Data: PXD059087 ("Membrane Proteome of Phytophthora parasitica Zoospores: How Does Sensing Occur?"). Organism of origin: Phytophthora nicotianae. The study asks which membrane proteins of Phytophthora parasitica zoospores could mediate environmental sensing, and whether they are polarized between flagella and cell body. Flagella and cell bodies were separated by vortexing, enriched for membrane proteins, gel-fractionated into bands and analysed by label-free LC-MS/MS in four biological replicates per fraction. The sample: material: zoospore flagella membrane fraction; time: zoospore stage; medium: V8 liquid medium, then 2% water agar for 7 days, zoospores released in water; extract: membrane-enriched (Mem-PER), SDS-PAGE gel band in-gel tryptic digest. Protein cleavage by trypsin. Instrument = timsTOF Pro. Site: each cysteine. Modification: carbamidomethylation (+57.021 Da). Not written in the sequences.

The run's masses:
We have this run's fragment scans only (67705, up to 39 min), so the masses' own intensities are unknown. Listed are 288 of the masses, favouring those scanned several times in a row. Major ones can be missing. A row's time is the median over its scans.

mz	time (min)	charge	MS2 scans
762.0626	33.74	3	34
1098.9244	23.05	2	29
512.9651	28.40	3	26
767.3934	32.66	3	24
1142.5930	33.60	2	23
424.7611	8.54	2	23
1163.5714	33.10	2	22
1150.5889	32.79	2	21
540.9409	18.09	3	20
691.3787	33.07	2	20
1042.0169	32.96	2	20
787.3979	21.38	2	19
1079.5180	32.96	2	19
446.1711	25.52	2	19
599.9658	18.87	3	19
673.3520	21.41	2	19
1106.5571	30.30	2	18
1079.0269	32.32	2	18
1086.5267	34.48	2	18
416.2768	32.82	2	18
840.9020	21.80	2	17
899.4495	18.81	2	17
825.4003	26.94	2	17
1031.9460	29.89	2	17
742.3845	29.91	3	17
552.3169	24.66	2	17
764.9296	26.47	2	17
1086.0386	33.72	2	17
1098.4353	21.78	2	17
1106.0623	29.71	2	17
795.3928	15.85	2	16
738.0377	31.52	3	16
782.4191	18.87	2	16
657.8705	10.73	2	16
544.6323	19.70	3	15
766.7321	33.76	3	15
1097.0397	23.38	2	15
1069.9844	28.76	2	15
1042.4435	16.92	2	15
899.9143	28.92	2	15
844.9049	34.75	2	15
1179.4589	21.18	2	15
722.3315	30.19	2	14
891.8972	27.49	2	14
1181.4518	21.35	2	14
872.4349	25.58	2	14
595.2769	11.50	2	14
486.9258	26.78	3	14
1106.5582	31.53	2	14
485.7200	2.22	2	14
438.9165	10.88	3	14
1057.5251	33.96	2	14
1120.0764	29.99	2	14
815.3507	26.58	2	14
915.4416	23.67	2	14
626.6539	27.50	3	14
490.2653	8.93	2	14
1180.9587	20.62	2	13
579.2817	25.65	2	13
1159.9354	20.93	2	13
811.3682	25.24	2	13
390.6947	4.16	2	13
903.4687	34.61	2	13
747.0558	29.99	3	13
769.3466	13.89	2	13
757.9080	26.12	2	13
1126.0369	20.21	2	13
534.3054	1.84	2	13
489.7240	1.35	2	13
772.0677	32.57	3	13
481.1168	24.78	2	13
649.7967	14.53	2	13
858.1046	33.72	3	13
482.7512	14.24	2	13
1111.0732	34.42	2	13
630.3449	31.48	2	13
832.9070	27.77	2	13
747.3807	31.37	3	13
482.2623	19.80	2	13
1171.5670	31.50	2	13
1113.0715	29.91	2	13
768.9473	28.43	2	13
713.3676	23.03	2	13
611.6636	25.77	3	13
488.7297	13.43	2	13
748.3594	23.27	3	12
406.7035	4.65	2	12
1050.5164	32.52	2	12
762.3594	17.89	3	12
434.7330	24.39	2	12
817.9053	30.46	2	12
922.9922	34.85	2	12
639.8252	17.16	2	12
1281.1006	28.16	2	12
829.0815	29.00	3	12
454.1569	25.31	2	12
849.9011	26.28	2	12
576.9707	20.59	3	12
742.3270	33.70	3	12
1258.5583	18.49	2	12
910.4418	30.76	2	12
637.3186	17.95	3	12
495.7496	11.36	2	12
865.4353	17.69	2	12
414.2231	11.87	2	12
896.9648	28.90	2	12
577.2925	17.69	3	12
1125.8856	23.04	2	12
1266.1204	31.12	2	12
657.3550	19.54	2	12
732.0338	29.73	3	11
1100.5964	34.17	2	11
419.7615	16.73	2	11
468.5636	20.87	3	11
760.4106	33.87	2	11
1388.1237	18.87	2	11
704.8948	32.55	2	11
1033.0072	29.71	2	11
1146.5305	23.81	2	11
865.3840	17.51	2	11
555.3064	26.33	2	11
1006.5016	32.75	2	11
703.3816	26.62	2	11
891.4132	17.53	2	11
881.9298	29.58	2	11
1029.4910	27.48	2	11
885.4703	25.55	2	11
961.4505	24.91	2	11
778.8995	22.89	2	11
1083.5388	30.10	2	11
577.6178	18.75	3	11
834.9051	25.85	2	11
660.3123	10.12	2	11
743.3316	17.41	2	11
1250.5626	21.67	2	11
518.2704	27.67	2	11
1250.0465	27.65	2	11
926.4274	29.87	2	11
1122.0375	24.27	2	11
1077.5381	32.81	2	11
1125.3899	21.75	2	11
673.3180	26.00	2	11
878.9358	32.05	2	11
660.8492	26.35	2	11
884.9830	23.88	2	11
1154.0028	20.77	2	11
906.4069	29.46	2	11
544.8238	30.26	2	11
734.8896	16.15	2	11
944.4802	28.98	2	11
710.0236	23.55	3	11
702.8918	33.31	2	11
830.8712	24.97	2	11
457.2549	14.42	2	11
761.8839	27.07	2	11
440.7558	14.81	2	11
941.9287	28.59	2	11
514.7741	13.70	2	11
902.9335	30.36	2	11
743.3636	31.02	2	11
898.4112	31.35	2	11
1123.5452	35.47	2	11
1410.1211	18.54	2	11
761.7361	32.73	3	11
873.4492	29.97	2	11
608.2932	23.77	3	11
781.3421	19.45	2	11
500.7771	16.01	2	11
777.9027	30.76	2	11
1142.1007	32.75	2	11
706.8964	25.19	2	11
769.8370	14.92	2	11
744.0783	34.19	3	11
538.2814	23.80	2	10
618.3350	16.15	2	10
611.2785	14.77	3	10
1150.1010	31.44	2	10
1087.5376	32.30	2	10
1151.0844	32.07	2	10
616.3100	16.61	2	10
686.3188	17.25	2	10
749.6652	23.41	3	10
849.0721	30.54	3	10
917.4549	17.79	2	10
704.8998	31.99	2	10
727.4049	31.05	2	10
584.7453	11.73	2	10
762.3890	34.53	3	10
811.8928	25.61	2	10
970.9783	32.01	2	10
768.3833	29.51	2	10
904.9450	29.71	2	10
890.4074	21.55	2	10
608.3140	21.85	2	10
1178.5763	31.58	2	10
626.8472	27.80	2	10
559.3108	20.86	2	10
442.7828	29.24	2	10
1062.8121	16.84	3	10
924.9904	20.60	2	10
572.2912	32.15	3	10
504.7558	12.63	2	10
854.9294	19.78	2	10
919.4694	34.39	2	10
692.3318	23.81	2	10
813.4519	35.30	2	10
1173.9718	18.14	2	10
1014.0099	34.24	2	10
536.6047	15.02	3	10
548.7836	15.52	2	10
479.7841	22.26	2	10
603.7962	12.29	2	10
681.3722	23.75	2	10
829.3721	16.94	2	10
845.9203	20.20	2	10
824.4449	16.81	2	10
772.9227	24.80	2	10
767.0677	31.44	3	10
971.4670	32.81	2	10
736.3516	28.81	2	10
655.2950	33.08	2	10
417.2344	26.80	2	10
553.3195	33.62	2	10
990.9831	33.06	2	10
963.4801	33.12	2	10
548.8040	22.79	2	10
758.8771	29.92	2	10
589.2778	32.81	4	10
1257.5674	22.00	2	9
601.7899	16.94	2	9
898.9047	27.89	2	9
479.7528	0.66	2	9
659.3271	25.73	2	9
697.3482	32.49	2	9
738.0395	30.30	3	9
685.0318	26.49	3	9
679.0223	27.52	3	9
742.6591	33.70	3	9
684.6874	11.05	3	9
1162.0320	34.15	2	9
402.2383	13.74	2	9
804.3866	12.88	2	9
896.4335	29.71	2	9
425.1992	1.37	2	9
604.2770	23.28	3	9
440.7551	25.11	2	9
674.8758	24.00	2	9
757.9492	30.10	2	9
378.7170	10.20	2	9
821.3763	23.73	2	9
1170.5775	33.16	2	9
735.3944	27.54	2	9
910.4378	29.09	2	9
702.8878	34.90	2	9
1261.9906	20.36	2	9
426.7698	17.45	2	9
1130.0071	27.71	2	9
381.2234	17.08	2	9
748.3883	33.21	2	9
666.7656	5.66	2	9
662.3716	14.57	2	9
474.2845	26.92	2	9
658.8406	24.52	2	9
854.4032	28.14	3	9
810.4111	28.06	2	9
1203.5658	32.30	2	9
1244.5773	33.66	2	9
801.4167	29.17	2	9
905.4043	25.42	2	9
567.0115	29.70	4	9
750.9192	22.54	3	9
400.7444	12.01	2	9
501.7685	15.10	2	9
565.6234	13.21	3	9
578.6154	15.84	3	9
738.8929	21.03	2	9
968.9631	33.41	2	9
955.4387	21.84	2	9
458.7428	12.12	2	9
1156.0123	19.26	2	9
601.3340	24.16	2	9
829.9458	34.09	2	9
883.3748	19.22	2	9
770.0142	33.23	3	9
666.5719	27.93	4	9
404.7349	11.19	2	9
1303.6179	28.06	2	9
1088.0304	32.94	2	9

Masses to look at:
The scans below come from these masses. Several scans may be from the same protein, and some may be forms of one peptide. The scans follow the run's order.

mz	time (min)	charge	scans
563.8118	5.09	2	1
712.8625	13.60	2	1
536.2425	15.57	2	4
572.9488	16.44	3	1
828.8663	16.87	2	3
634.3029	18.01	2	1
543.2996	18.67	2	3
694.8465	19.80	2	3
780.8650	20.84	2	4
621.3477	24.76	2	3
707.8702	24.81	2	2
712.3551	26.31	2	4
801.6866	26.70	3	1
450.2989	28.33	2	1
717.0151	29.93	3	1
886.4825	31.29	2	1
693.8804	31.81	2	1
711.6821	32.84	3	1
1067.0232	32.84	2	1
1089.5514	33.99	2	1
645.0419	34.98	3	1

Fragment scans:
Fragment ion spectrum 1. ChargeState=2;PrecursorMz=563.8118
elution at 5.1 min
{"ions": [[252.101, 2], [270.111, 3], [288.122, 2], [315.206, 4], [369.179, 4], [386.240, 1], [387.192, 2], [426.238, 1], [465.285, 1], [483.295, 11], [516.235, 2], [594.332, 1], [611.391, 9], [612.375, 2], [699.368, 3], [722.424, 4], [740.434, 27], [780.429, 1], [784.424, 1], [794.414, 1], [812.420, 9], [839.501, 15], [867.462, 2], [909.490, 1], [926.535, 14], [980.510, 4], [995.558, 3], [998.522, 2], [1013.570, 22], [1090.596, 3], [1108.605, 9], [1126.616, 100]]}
Fragment matches: [(315.206, "y3+ +PAK"), (386.240, "y4+ +A"), (483.295, "y5+ +P"), (611.391, "y6+ +K"), (740.434, "y7+ +E"), (839.501, "y8+ +V"), (926.535, "y9+ +S"), (1013.570, "y10+ +S"), (288.122, "b3+ +[Acetyl]-ASS"), (387.192, "b4+ +V"), (516.235, "b5+ +E"), (812.420, "b8+ +KPA"), (980.510, "b10+ +PA"), (722.424, "y7-H2O+"), (995.558, "y10-H2O+"), (270.111, "b3-H2O+"), (369.179, "b4-H2O+"), (794.414, "b8-H2O+"), (784.424, "a8+"), (1126.616, "precursor+"), (426.238, "int EKPA")]
Suggested sequence: [Acetyl]-ASSVEKPAPAK
Posterior probability: 99%
Source protein: Fibronectin type-III domain-containing protein (AM587_10011815, A0A0W8D030)

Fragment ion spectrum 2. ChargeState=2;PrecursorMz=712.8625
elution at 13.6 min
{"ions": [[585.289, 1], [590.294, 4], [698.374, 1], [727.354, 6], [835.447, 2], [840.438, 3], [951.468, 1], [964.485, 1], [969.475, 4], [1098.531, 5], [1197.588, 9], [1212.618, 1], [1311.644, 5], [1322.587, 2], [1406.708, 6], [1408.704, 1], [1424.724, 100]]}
Fragment matches: [(590.294, "y5+"), (727.354, "y6+ +H"), (840.438, "y7+ +L"), (969.475, "y8+ +E"), (1098.531, "y9+ +E"), (1197.588, "y10+ +V"), (1311.644, "y11+ +N"), (585.289, "b5+"), (698.374, "b6+ +L"), (835.447, "b7+ +H"), (964.485, "b8+ +E"), (951.468, "y8-H2O+"), (1424.724, "precursor+")]
Suggested sequence: INVEELHETANR
Posterior probability: 99%
Source protein: Exocyst complex component Sec3 PIP2-binding N-terminal domain-containing protein (L917_01457, W2LX71)

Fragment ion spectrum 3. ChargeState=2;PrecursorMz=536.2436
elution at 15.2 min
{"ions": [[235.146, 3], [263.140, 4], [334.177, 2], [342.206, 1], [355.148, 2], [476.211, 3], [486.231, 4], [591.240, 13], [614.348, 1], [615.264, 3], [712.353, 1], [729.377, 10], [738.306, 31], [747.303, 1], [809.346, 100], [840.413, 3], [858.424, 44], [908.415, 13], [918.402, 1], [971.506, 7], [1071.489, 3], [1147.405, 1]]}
Fragment matches: [(476.211, "y4+"), (591.240, "y5+ +D"), (738.306, "y6+ +F"), (809.346, "y7+ +A"), (908.415, "y8+ +V"), (263.140, "b2+ +YV"), (334.177, "b3+ +A"), (235.146, "a2+")]
Suggested sequence: YVAFDEDGR
Posterior probability: 99%
Source protein: Profilin (L917_14838, W2KM20)
Probably mixed in: VIEDQLEPK (2+, m/z 535.79): b3+ 342.206, y6+ 729.377, y7+ 858.424, y8+ 971.506

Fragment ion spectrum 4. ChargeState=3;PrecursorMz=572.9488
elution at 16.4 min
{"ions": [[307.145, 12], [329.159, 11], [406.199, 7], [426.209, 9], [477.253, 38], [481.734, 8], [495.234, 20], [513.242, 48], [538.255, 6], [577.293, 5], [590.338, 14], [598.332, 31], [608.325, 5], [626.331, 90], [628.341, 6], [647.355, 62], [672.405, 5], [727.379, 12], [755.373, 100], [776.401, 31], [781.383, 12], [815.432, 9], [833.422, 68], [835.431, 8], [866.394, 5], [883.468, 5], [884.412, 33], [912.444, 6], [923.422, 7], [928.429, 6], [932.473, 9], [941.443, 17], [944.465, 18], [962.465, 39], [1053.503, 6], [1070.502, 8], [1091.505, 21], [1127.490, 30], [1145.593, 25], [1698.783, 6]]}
Fragment matches: [(307.145, "y2+ +CK"), (477.253, "y4+ +AV"), (590.338, "y5+ +I"), (647.355, "y6+ +G"), (776.401, "y7+ +E"), (833.422, "y8+ +G"), (962.465, "y9+ +E"), (481.734, "y9++"), (1091.505, "y10+ +E"), (329.159, "b3+ +RGD"), (426.209, "b4+ +P"), (513.242, "b5+ +S"), (626.331, "b6+ +L"), (755.373, "b7+ +E"), (884.412, "b8+ +E"), (941.443, "b9+ +G"), (1127.490, "b11+ +EG"), (944.465, "y9-H2O+"), (495.234, "b5-H2O+"), (608.325, "b6-H2O+"), (866.394, "b8-H2O+"), (923.422, "b9-H2O+"), (598.332, "a6+"), (727.379, "a7+")]
Suggested sequence: RGDPSLEEGEGIAVCK
Posterior probability: 99%
Source protein: Profilin (L917_14838, W2KM20)

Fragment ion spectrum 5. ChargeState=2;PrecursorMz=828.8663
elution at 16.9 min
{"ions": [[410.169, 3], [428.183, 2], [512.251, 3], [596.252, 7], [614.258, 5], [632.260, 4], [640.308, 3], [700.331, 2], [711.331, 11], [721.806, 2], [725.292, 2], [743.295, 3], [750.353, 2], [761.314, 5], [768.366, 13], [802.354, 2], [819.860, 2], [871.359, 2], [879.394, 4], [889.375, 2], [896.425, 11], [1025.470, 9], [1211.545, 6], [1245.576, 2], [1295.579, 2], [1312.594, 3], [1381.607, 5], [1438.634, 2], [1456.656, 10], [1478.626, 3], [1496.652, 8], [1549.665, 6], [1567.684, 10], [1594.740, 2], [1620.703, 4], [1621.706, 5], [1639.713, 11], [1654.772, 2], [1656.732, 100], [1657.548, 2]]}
Fragment matches: [(512.251, "y5+"), (640.308, "y6+ +Q"), (768.366, "y8+ +GA"), (896.425, "y9+ +Q"), (1025.470, "y10+ +E"), (1211.545, "y11+ +W"), (1312.594, "y12+ +T"), (1456.656, "y14+ +GS"), (632.260, "b6+"), (761.314, "b7+ +E"), (889.375, "b8+ +Q"), (1381.607, "b13+"), (1496.652, "b14+ +D"), (1567.684, "b15+ +A"), (750.353, "y8-H2O+"), (879.394, "y9-NH3+"), (1295.579, "y12-NH3+"), (1438.634, "y14-H2O+"), (428.183, "b5-H2O+"), (614.258, "b6-H2O+"), (743.295, "b7-H2O+"), (871.359, "b8-H2O+"), (1478.626, "b14-H2O+"), (1549.665, "b15-H2O+"), (819.860, "precursor-H2O++"), (1656.732, "precursor+")]
Suggested sequence: EAGSTWEQGAQHVDAA
Posterior probability: 99%
Source protein: Fibronectin type-III domain-containing protein (AM587_10011815, A0A0W8D030)

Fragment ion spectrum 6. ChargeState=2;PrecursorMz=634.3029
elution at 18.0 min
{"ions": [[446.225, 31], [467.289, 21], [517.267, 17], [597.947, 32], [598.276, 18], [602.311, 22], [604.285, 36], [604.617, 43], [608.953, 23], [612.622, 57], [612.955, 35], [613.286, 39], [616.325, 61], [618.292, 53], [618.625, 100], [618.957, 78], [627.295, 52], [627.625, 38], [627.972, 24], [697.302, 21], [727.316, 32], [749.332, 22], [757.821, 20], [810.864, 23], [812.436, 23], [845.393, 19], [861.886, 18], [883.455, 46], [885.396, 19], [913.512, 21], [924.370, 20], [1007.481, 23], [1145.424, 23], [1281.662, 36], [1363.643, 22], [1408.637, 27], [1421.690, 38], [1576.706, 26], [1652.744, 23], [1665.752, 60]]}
Fragment matches: no ion series assigned
Suggested sequence: unidentified

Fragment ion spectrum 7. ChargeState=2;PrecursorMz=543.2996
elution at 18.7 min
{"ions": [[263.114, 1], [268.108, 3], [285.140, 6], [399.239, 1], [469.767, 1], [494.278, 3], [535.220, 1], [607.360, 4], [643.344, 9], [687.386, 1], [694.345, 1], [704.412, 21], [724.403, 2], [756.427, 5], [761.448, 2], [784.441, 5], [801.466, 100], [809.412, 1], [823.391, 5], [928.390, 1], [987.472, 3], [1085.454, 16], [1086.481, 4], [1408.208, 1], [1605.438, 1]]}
Fragment matches: [(494.278, "y4+"), (607.360, "y5+ +L"), (704.412, "y6+ +P"), (801.466, "y7+ +P"), (469.767, "y8++ +H"), (285.140, "b2+ +FH"), (687.386, "y6-NH3+"), (784.441, "y7-NH3+")]
Suggested sequence: FHPPLVYGR
Posterior probability: 99%
Source protein: Profilin (L917_14838, W2KM20)

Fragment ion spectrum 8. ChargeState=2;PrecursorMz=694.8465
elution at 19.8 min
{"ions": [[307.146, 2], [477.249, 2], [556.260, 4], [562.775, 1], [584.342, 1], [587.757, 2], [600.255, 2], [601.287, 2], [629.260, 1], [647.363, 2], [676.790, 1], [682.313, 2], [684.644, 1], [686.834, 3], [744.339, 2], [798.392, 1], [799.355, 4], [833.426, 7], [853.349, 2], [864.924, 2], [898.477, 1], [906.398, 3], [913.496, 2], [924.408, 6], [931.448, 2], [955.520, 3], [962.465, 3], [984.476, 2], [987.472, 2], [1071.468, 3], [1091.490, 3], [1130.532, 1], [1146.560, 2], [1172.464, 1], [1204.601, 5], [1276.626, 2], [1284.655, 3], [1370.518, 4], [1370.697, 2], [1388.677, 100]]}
Compared with scan 4, this peptide measures about 328.15 Da lighter. Shared peaks include that scan's y2+, y4+, y6+, y8+, y9+ and y10+. Moved by the same mass: scan 4's b8+ to 556.260 (b5+ here), b11+ to 799.355 (b8+ here).
Fragment matches: [(307.146, "y2+ +CK"), (477.249, "y4+ +AV"), (647.363, "y6+ +GI"), (833.426, "y8+ +GE"), (962.465, "y9+ +E"), (1091.490, "y10+ +E"), (1204.601, "y11+ +L"), (556.260, "b5+"), (799.355, "b8+ +GEG"), (1388.677, "precursor+")]
Suggested sequence: PSLEEGEGIAVCK
Posterior probability: 99%
Source protein: Profilin (L917_14838, W2KM20)

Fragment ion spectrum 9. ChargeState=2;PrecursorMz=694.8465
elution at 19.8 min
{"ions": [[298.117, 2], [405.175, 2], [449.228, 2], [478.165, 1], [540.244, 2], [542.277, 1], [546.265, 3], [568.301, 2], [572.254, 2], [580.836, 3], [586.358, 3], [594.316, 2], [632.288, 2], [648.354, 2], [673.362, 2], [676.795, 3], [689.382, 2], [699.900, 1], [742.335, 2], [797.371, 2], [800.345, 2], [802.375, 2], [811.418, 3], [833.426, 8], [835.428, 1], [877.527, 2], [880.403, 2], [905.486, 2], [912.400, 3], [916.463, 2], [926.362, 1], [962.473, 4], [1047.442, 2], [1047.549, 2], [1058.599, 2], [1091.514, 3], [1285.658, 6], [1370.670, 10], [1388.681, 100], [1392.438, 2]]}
The same precursor as scan 8 and at about the same time. Recurring here: that scan's y8+, y9+ and y10+.
Fragment matches: [(833.426, "y8+"), (962.473, "y9+ +E"), (1091.514, "y10+ +E"), (546.265, "y10++"), (742.335, "b7+"), (1388.681, "precursor+")]
Suggested sequence: PSLEEGEGIAVCK
Posterior probability: 75%
Source protein: Profilin (L917_14838, W2KM20), if the peptide is right

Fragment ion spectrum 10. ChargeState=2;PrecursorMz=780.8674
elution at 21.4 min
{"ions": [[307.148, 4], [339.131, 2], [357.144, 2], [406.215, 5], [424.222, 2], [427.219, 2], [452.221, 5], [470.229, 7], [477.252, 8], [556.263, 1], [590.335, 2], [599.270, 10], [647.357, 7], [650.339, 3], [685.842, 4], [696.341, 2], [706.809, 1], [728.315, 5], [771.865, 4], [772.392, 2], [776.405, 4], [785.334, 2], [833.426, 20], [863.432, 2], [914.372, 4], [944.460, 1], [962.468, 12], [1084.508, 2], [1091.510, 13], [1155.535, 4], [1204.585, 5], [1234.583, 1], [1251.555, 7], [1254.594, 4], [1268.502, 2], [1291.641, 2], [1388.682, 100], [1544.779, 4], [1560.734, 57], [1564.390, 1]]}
Compared with scan 4, this peptide measures about 156.10 Da lighter. Recurring here: scan 4's y2+, y4+, y5+, y6+, y7+, y8+, y9+ and y10+. Moved by the same mass: that scan's b5+ to 357.144 (b4+ here), b6+ to 470.229 (b5+ here), b7+ to 599.270 (b6+ here), b8+ to 728.315 (b7+ here), b9+ to 785.334 (b8+ here).
Fragment matches: [(307.148, "y2+ +CK"), (406.215, "y3+ +V"), (477.252, "y4+ +A"), (590.335, "y5+ +I"), (647.357, "y6+ +G"), (776.405, "y7+ +E"), (833.426, "y8+ +G"), (962.468, "y9+ +E"), (1091.510, "y10+ +E"), (1204.585, "y11+ +L"), (1291.641, "y12+ +S"), (1388.682, "y13+ +P"), (357.144, "b4+"), (470.229, "b5+ +L"), (599.270, "b6+ +E"), (728.315, "b7+ +E"), (785.334, "b8+ +G"), (914.372, "b9+ +E"), (1155.535, "b12+ +GIA"), (1254.594, "b13+ +V"), (944.460, "y9-H2O+"), (685.842, "y13-H2O++"), (339.131, "b4-H2O+"), (452.221, "b5-H2O+"), (771.865, "precursor-H2O++"), (1560.734, "precursor+"), (427.219, "int PSLE"), (556.263, "int PSLEE")]
Suggested sequence: GDPSLEEGEGIAVCK
Posterior probability: 99%
Source protein: Profilin (L917_14838, W2KM20)

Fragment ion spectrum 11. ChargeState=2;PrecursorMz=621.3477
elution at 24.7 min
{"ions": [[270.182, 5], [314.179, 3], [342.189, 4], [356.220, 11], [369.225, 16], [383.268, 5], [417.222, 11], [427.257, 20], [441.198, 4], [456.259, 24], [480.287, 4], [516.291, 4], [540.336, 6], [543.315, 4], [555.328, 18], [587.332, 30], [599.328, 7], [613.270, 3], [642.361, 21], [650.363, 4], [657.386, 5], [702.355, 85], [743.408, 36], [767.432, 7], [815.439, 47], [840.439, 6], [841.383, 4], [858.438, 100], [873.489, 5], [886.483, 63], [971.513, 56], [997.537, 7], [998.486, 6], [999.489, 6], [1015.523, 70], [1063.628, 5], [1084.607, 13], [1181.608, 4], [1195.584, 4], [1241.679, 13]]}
Fragment matches: [(417.222, "y3+ +QNR"), (516.291, "y4+ +V"), (587.332, "y5+ +A"), (702.355, "y6+ +D"), (815.439, "y7+ +I"), (886.483, "y8+ +A"), (1015.523, "y9+ +E"), (356.220, "b3+ +ILE"), (427.257, "b4+ +A"), (540.336, "b5+ +I"), (998.486, "y9-NH3+"), (999.489, "y9-NH3+ isotope")]
Suggested sequence: ILEAIDAVQNR
Posterior probability: 99%
Source protein: Exocyst complex component Sec3 PIP2-binding N-terminal domain-containing protein (L917_01457, W2LX71)
Probably mixed in: GVILDTSVSPPR (2+, m/z 620.85): b3+ 270.182, y3+ 369.225, b4+ 383.268, y4+ 456.259, y5+ 555.328, y6+ 642.361, y7+ 743.408, y8+ 858.438, y9+ 971.513, y10+ 1084.607

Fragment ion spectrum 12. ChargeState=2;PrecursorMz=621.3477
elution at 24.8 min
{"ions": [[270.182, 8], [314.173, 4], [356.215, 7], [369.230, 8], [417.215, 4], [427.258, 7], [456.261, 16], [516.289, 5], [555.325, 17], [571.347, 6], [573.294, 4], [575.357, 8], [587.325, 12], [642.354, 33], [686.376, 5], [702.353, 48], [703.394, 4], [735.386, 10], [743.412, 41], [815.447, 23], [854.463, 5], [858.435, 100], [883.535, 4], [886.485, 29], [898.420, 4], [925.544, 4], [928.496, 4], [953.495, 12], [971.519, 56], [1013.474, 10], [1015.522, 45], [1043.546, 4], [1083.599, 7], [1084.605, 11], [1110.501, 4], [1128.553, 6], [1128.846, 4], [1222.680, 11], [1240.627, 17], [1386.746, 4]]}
Same precursor as scan 11 and at about the same time. Shared peaks include scan 11's b4+, y3+, y4+, y5+, y6+, y7+, y8+ and y9+.
Fragment matches: [(417.215, "y3+ +QNR"), (516.289, "y4+ +V"), (587.325, "y5+ +A"), (702.353, "y6+ +D"), (815.447, "y7+ +I"), (886.485, "y8+ +A"), (1015.522, "y9+ +E"), (356.215, "b3+ +ILE"), (427.258, "b4+ +A"), (314.173, "int LEA")]
Suggested sequence: ILEAIDAVQNR
Posterior probability: 99%
Source protein: Exocyst complex component Sec3 PIP2-binding N-terminal domain-containing protein (L917_01457, W2LX71)
Probably mixed in: GVILDTSVSPPR (2+, m/z 620.85): b3+ 270.182, y5+ 555.325, y6+ 642.354, b7+ 686.376, y8+ 858.435, y9+ 971.519, y10+ 1084.605

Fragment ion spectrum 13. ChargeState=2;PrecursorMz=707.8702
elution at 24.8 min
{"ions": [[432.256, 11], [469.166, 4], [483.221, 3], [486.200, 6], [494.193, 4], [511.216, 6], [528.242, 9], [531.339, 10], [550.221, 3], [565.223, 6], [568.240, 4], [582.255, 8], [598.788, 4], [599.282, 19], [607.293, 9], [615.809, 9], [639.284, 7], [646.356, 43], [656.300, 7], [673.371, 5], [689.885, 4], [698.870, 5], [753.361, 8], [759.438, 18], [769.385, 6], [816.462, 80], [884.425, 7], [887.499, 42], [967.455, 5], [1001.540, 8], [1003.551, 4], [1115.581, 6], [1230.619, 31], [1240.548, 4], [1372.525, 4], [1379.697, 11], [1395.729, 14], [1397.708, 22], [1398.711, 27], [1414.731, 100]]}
Fragment matches: [(432.256, "y4+"), (646.356, "y6+ +DV"), (759.438, "y7+ +I"), (816.462, "y8+ +G"), (887.499, "y9+ +A"), (1001.540, "y10+ +N"), (1115.581, "y11+ +N"), (1230.619, "y12+ +D"), (615.809, "y12++"), (528.242, "b5+"), (599.282, "b6+ +A"), (656.300, "b7+ +G"), (769.385, "b8+ +I"), (884.425, "b9+ +D"), (607.293, "y12-NH3++"), (511.216, "b5-NH3+"), (582.255, "b6-NH3+"), (639.284, "b7-NH3+"), (698.870, "precursor-H2O++"), (1414.731, "precursor+")]
Suggested sequence: AIDNNAGIDVSGLR
Posterior probability: 99%
Source protein: Exocyst complex component Sec3 PIP2-binding N-terminal domain-containing protein (L917_01457, W2LX71)

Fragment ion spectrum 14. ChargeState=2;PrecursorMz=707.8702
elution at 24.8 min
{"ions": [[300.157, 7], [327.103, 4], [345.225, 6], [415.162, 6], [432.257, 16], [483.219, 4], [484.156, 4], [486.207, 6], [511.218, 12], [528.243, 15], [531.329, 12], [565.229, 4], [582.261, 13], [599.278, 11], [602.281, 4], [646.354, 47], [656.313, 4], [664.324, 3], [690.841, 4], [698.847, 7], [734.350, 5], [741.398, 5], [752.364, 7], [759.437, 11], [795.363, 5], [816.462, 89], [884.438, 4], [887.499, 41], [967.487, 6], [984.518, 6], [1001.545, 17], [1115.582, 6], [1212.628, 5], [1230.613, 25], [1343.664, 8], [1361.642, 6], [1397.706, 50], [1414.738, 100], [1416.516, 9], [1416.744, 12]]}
Same precursor as scan 13 and at about the same time. The peaks in common include that scan's y4+, y6+, y7+, y8+, y9+, y10+, y11+ and y12+.
Fragment matches: [(345.225, "y3+ +GLR"), (432.257, "y4+ +S"), (531.329, "y5+ +V"), (646.354, "y6+ +D"), (759.437, "y7+ +I"), (816.462, "y8+ +G"), (887.499, "y9+ +A"), (1001.545, "y10+ +N"), (1115.582, "y11+ +N"), (1230.613, "y12+ +D"), (300.157, "b3+ +AID"), (528.243, "b5+ +NN"), (599.278, "b6+ +A"), (984.518, "y10-NH3+"), (511.218, "b5-NH3+"), (582.261, "b6-NH3+"), (752.364, "b8-NH3+"), (1414.738, "precursor+"), (415.162, "int DNNA")]
Suggested sequence: AIDNNAGIDVSGLR
Posterior probability: 99%
Source protein: Exocyst complex component Sec3 PIP2-binding N-terminal domain-containing protein (L917_01457, W2LX71)

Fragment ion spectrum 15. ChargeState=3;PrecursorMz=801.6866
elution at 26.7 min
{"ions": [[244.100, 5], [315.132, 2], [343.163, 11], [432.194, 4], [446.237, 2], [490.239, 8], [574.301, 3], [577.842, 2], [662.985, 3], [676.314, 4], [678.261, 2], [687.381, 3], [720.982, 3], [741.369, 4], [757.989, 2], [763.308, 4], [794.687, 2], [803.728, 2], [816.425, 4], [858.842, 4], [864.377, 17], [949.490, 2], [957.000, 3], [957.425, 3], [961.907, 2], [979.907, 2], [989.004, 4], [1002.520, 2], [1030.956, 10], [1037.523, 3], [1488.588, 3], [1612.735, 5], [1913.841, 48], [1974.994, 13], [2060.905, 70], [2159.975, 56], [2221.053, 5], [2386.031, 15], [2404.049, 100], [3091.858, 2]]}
Fragment matches: [(446.237, "y4+"), (574.301, "y5+ +Q"), (687.381, "y6+ +L"), (816.425, "y7+ +E"), (1002.520, "y9+ +SV"), (1612.735, "y15+"), (864.377, "y16++ +D"), (1913.841, "y17+ +W"), (957.425, "y17++"), (2060.905, "y18+ +F"), (1030.956, "y18++"), (2159.975, "y19+ +V"), (343.163, "b3+ +DQV"), (490.239, "b4+ +F"), (676.314, "b5+ +W"), (1488.588, "b13+"), (858.842, "b15++ +VE")]
Suggested sequence: DQVFWDGEDHGDSVELQGQNK
Posterior probability: 99%
Source protein: RxLR effector protein (L915_06652, W2H1U5)

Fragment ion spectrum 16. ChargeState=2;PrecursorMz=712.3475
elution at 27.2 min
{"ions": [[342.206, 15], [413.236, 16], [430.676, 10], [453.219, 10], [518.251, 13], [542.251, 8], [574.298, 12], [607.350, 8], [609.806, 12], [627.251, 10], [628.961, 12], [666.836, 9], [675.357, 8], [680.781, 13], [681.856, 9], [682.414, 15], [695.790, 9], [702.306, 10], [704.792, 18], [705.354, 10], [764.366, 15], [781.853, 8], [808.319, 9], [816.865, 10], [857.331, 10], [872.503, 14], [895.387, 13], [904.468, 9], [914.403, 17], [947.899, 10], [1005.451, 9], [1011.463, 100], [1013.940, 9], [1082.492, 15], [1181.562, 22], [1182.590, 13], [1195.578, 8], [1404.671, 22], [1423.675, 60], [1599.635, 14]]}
Fragment matches: [(914.403, "y7+"), (1011.463, "y8+ +P"), (1082.492, "y9+ +A"), (1181.562, "y10+ +V"), (342.206, "b3+ +LEV"), (413.236, "b4+ +A")]
Suggested sequence: LEVAPSTDSWYR
Posterior probability: 85%
Source protein: Fibronectin type-III domain-containing protein (AM587_10011815, A0A0W8D030)

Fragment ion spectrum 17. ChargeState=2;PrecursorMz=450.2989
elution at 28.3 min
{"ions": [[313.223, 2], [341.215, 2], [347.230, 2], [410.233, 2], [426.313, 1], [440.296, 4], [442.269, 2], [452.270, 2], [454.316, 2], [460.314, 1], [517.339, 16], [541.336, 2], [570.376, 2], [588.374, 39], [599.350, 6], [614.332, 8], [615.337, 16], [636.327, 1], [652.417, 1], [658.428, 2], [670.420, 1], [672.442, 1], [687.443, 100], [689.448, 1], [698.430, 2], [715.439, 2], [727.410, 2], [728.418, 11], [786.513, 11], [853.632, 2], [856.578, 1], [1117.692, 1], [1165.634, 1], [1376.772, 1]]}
Fragment matches: [(347.230, "y3+ +LSK"), (460.314, "y4+ +L"), (517.339, "y5+ +G"), (588.374, "y6+ +A"), (687.443, "y7+ +V"), (786.513, "y8+ +V"), (670.420, "y7-NH3+")]
Suggested sequence: LVVAGLLSK
Posterior probability: 98%
Source protein: Cytochrome P450 86A2 (AM587_10013166, A0A0W8BZS3)

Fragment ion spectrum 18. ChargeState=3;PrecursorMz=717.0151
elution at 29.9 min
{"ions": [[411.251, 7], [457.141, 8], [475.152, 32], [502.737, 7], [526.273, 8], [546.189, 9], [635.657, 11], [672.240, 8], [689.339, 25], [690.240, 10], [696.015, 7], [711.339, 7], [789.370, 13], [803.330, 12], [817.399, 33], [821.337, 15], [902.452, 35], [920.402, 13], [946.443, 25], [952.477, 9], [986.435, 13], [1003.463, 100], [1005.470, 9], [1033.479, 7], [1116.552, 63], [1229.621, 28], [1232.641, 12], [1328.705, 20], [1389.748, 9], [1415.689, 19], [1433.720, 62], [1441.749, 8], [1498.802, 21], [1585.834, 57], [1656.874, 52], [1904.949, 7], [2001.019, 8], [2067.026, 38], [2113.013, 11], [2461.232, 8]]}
Fragment matches: [(411.251, "y3+ +VHR"), (526.273, "y4+ +D"), (689.339, "y5+ +Y"), (817.399, "y6+ +Q"), (946.443, "y7+ +E"), (1003.463, "y8+ +G"), (1116.552, "y9+ +L"), (1229.621, "y10+ +L"), (1328.705, "y11+ +V"), (1498.802, "y13+ +GI"), (1585.834, "y14+ +S"), (1656.874, "y15+ +A"), (902.452, "y16++ +M[Oxidation]"), (1904.949, "y17+ +T"), (635.657, "y17+++"), (821.337, "b8+"), (920.402, "b9+ +V"), (1033.479, "b10+ +L"), (986.435, "y8-NH3+"), (475.152, "b4-H2O+"), (546.189, "b5-H2O+"), (690.240, "b7-H2O+"), (803.330, "b8-H2O+"), (711.339, "precursor-NH3+++")]
Suggested sequence: EDTM[Oxidation]ASGIVLLGEQYDVHR
Posterior probability: 99%
Source protein: Profilin (L917_14838, W2KM20)

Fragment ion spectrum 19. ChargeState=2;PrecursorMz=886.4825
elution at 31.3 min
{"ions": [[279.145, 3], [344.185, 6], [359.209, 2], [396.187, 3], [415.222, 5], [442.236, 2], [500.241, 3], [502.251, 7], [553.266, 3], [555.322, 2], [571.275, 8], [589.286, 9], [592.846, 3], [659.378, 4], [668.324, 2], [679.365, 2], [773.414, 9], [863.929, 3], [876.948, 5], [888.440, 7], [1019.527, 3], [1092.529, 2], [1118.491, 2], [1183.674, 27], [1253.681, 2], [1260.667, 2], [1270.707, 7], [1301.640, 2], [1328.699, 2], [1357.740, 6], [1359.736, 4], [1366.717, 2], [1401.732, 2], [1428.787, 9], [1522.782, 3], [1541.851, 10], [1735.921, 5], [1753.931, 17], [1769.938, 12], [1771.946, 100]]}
Fragment matches: [(659.378, "y6+"), (773.414, "y7+ +N"), (1183.674, "y11+"), (1270.707, "y12+ +S"), (1357.740, "y13+ +S"), (679.365, "y13++"), (1428.787, "y14+ +A"), (1541.851, "y15+ +I"), (344.185, "b3+ +TEI"), (415.222, "b4+ +A"), (502.251, "b5+ +S"), (589.286, "b6+ +S"), (1253.681, "y12-NH3+"), (571.275, "b6-H2O+"), (668.324, "b7-H2O+"), (1771.946, "precursor+")]
Suggested sequence: TEIASSPSLLNNADVLK
Posterior probability: 90%
Source protein: RxLR effector protein (L915_06652, W2H1U5)

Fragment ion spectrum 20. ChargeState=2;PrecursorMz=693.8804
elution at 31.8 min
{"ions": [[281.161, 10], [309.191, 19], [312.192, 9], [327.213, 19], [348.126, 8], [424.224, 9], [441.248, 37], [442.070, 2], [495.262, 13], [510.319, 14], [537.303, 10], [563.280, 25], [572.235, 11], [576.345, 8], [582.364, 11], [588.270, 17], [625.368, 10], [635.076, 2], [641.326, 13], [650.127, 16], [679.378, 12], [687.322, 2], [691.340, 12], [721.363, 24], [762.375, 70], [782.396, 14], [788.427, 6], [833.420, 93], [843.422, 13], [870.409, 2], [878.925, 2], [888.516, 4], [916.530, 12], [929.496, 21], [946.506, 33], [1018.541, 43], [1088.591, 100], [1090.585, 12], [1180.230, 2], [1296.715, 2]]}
Fragment matches: [(691.340, "y6+"), (762.375, "y7+ +A"), (833.420, "y8+ +A"), (946.506, "y9+ +I"), (1088.591, "y11+ +AA"), (441.248, "b5+"), (625.368, "b7+ +IA"), (281.161, "b3-H2O+"), (424.224, "b5-NH3+"), (537.303, "b6-NH3+"), (679.378, "b8-NH3+")]
Suggested sequence: NAIAAIAAMDQAVK
Posterior probability: 90%
Source protein: Exocyst complex component Sec3 PIP2-binding N-terminal domain-containing protein (L917_01457, W2LX71)

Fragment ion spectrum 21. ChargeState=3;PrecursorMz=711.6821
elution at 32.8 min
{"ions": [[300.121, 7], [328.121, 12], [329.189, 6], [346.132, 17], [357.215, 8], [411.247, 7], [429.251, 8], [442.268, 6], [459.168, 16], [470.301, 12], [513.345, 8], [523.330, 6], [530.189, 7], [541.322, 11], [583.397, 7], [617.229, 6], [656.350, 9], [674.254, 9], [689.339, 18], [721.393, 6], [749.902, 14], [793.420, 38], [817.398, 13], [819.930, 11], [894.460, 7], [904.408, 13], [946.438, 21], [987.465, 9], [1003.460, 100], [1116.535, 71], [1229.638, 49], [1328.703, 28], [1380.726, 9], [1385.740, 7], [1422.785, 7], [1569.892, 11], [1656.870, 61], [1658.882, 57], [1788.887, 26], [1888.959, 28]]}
Relative to scan 18, the neutral mass is about 16.00 Da lighter. Recurring here: scan 18's y5+, y6+, y7+, y8+, y9+, y10+, y11+ and y15+. Moved by the same mass, divided by the ion's charge: that scan's b9+ to 904.408, y16++ to 894.460, y17+ to 1888.959.
Fragment matches: [(411.247, "y3+ +VHR"), (689.339, "y5+ +YD"), (817.398, "y6+ +Q"), (946.438, "y7+ +E"), (1003.460, "y8+ +G"), (1116.535, "y9+ +L"), (1229.638, "y10+ +L"), (1328.703, "y11+ +V"), (721.393, "y12++ +I"), (749.902, "y13++ +G"), (793.420, "y14++ +S"), (1656.870, "y15+ +A"), (894.460, "y16++ +M"), (1888.959, "y17+ +T"), (904.408, "b9+"), (819.930, "y15-H2O++"), (530.189, "b5-H2O+"), (617.229, "b6-H2O+"), (357.215, "int SGIV")]
Suggested sequence: EDTMASGIVLLGEQYDVHR
Posterior probability: 99%
Source protein: Profilin (L917_14838, W2KM20)

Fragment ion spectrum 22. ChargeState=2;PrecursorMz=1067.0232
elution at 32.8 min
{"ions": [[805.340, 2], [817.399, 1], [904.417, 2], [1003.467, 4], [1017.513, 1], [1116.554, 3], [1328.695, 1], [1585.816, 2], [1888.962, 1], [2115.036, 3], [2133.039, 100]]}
The same neutral mass as scan 21, at another charge and at about the same time. Shared peaks include scan 21's b9+, y6+, y8+, y9+, y11+ and y17+.
Fragment matches: [(817.399, "y6+"), (1003.467, "y8+ +GE"), (1116.554, "y9+ +L"), (1328.695, "y11+ +VL"), (1585.816, "y14+ +SGI"), (1888.962, "y17+ +TMA"), (805.340, "b8+"), (904.417, "b9+ +V"), (2133.039, "precursor+")]
Suggested sequence: EDTMASGIVLLGEQYDVHR
Posterior probability: 90%
Source protein: Profilin (L917_14838, W2KM20)

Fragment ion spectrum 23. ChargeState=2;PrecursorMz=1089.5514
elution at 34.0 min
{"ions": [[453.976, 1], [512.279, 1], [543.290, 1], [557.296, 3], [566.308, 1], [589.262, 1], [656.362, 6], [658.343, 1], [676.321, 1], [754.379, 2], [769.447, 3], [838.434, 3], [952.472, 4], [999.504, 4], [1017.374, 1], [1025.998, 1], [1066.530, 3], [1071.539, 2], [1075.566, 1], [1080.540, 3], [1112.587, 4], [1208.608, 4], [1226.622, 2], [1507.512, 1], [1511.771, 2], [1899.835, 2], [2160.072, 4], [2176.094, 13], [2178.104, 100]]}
Fragment matches: [(754.379, "y6+"), (952.472, "y8+ +PT"), (1066.530, "y9+ +N"), (557.296, "b6+"), (656.362, "b7+ +V"), (769.447, "b8+ +L"), (999.504, "b10+ +DD"), (1112.587, "b11+ +L"), (1226.622, "b12+ +N"), (1511.771, "b15+ +PTS"), (1208.608, "b12-H2O+"), (1080.540, "precursor-H2O++"), (2178.104, "precursor+")]
Suggested sequence: IGASEVVLDDLNPTSTYEVR
Posterior probability: 90%
Source protein: Fibronectin type-III domain-containing protein (AM587_10011815, A0A0W8D030)

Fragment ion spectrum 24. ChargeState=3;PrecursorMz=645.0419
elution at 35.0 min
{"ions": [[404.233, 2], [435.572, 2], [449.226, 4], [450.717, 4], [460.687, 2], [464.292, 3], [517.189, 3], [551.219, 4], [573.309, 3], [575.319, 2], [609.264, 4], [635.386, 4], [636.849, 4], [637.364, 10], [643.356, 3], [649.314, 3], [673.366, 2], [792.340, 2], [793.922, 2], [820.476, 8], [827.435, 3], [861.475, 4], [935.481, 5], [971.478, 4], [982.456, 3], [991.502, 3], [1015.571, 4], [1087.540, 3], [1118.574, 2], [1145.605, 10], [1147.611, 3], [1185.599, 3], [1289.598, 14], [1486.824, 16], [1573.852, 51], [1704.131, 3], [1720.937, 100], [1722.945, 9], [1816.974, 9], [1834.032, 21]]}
Fragment matches: [(464.292, "y4+"), (935.481, "y9+"), (1145.605, "y11+ +PL"), (573.309, "y11++"), (637.364, "y12++ +K"), (1486.824, "y14+ +NV"), (1573.852, "y15+ +S"), (1720.937, "y16+ +F"), (1834.032, "y17+ +L"), (1816.974, "y17-NH3+"), (643.356, "b6-NH3+")]
Suggested sequence: VLFSNVKPLDGEVAGFLK
Posterior probability: 90%
Source protein: Profilin (L917_14838, W2KM20)

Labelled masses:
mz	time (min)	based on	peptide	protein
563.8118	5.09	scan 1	[Acetyl]-ASSVEKPAPAK	Fibronectin type-III domain-containing protein (A0A0W8D030)
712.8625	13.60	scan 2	INVEELHETANR	Exocyst complex component Sec3 PIP2-binding N-terminal domain-containing protein (W2LX71)
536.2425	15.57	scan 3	YVAFDEDGR	Profilin (W2KM20)
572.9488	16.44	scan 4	RGDPSLEEGEGIAVCK	Profilin (W2KM20)
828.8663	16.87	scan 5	EAGSTWEQGAQHVDAA	Fibronectin type-III domain-containing protein (A0A0W8D030)
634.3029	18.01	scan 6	unassigned	-
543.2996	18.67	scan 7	FHPPLVYGR	Profilin (W2KM20)
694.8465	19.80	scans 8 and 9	PSLEEGEGIAVCK	Profilin (W2KM20)
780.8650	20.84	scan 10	GDPSLEEGEGIAVCK	Profilin (W2KM20)
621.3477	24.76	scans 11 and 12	ILEAIDAVQNR	Exocyst complex component Sec3 PIP2-binding N-terminal domain-containing protein (W2LX71)
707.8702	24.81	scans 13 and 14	AIDNNAGIDVSGLR	Exocyst complex component Sec3 PIP2-binding N-terminal domain-containing protein (W2LX71)
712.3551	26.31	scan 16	LEVAPSTDSWYR	Fibronectin type-III domain-containing protein (A0A0W8D030)
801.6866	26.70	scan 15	DQVFWDGEDHGDSVELQGQNK	RxLR effector protein (W2H1U5)
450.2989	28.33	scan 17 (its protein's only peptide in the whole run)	LVVAGLLSK	Cytochrome P450 86A2 (A0A0W8BZS3) (rests on one peptide)
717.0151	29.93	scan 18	EDTM[Oxidation]ASGIVLLGEQYDVHR	Profilin (W2KM20)
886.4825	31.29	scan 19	TEIASSPSLLNNADVLK	RxLR effector protein (W2H1U5)
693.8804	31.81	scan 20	NAIAAIAAMDQAVK	Exocyst complex component Sec3 PIP2-binding N-terminal domain-containing protein (W2LX71)
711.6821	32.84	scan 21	EDTMASGIVLLGEQYDVHR	Profilin (W2KM20)
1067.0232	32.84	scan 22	EDTMASGIVLLGEQYDVHR	Profilin (W2KM20)
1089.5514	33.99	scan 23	IGASEVVLDDLNPTSTYEVR	Fibronectin type-III domain-containing protein (A0A0W8D030)
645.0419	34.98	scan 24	VLFSNVKPLDGEVAGFLK	Profilin (W2KM20)

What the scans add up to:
- Scans 1, 5, 16 and 23: 4 peptides of Fibronectin type-III domain-containing protein (AM587_10011815, A0A0W8D030). These scans cover residues 2-12, 23-34 and 39-74 of its 117 residues.
- Scans 2, 11, 12, 13, 14 and 20: 4 peptides of Exocyst complex component Sec3 PIP2-binding N-terminal domain-containing protein (L917_01457, W2LX71). These scans cover residues 188-199, 237-250, 316-326 and 427-440 of its 959 residues.
- Scans 3, 4, 7, 8, 10, 18, 21, 22 and 24: 7 peptides of Profilin (L917_14838, W2KM20). These scans cover residues 79-105, 111-129 and 164-188 of its 227 residues. Scan 9 may belong here too.
- Scans 15 and 19: 2 peptides of RxLR effector protein (L915_06652, W2H1U5). These scans cover residues 99-115 and 177-197 of its 266 residues.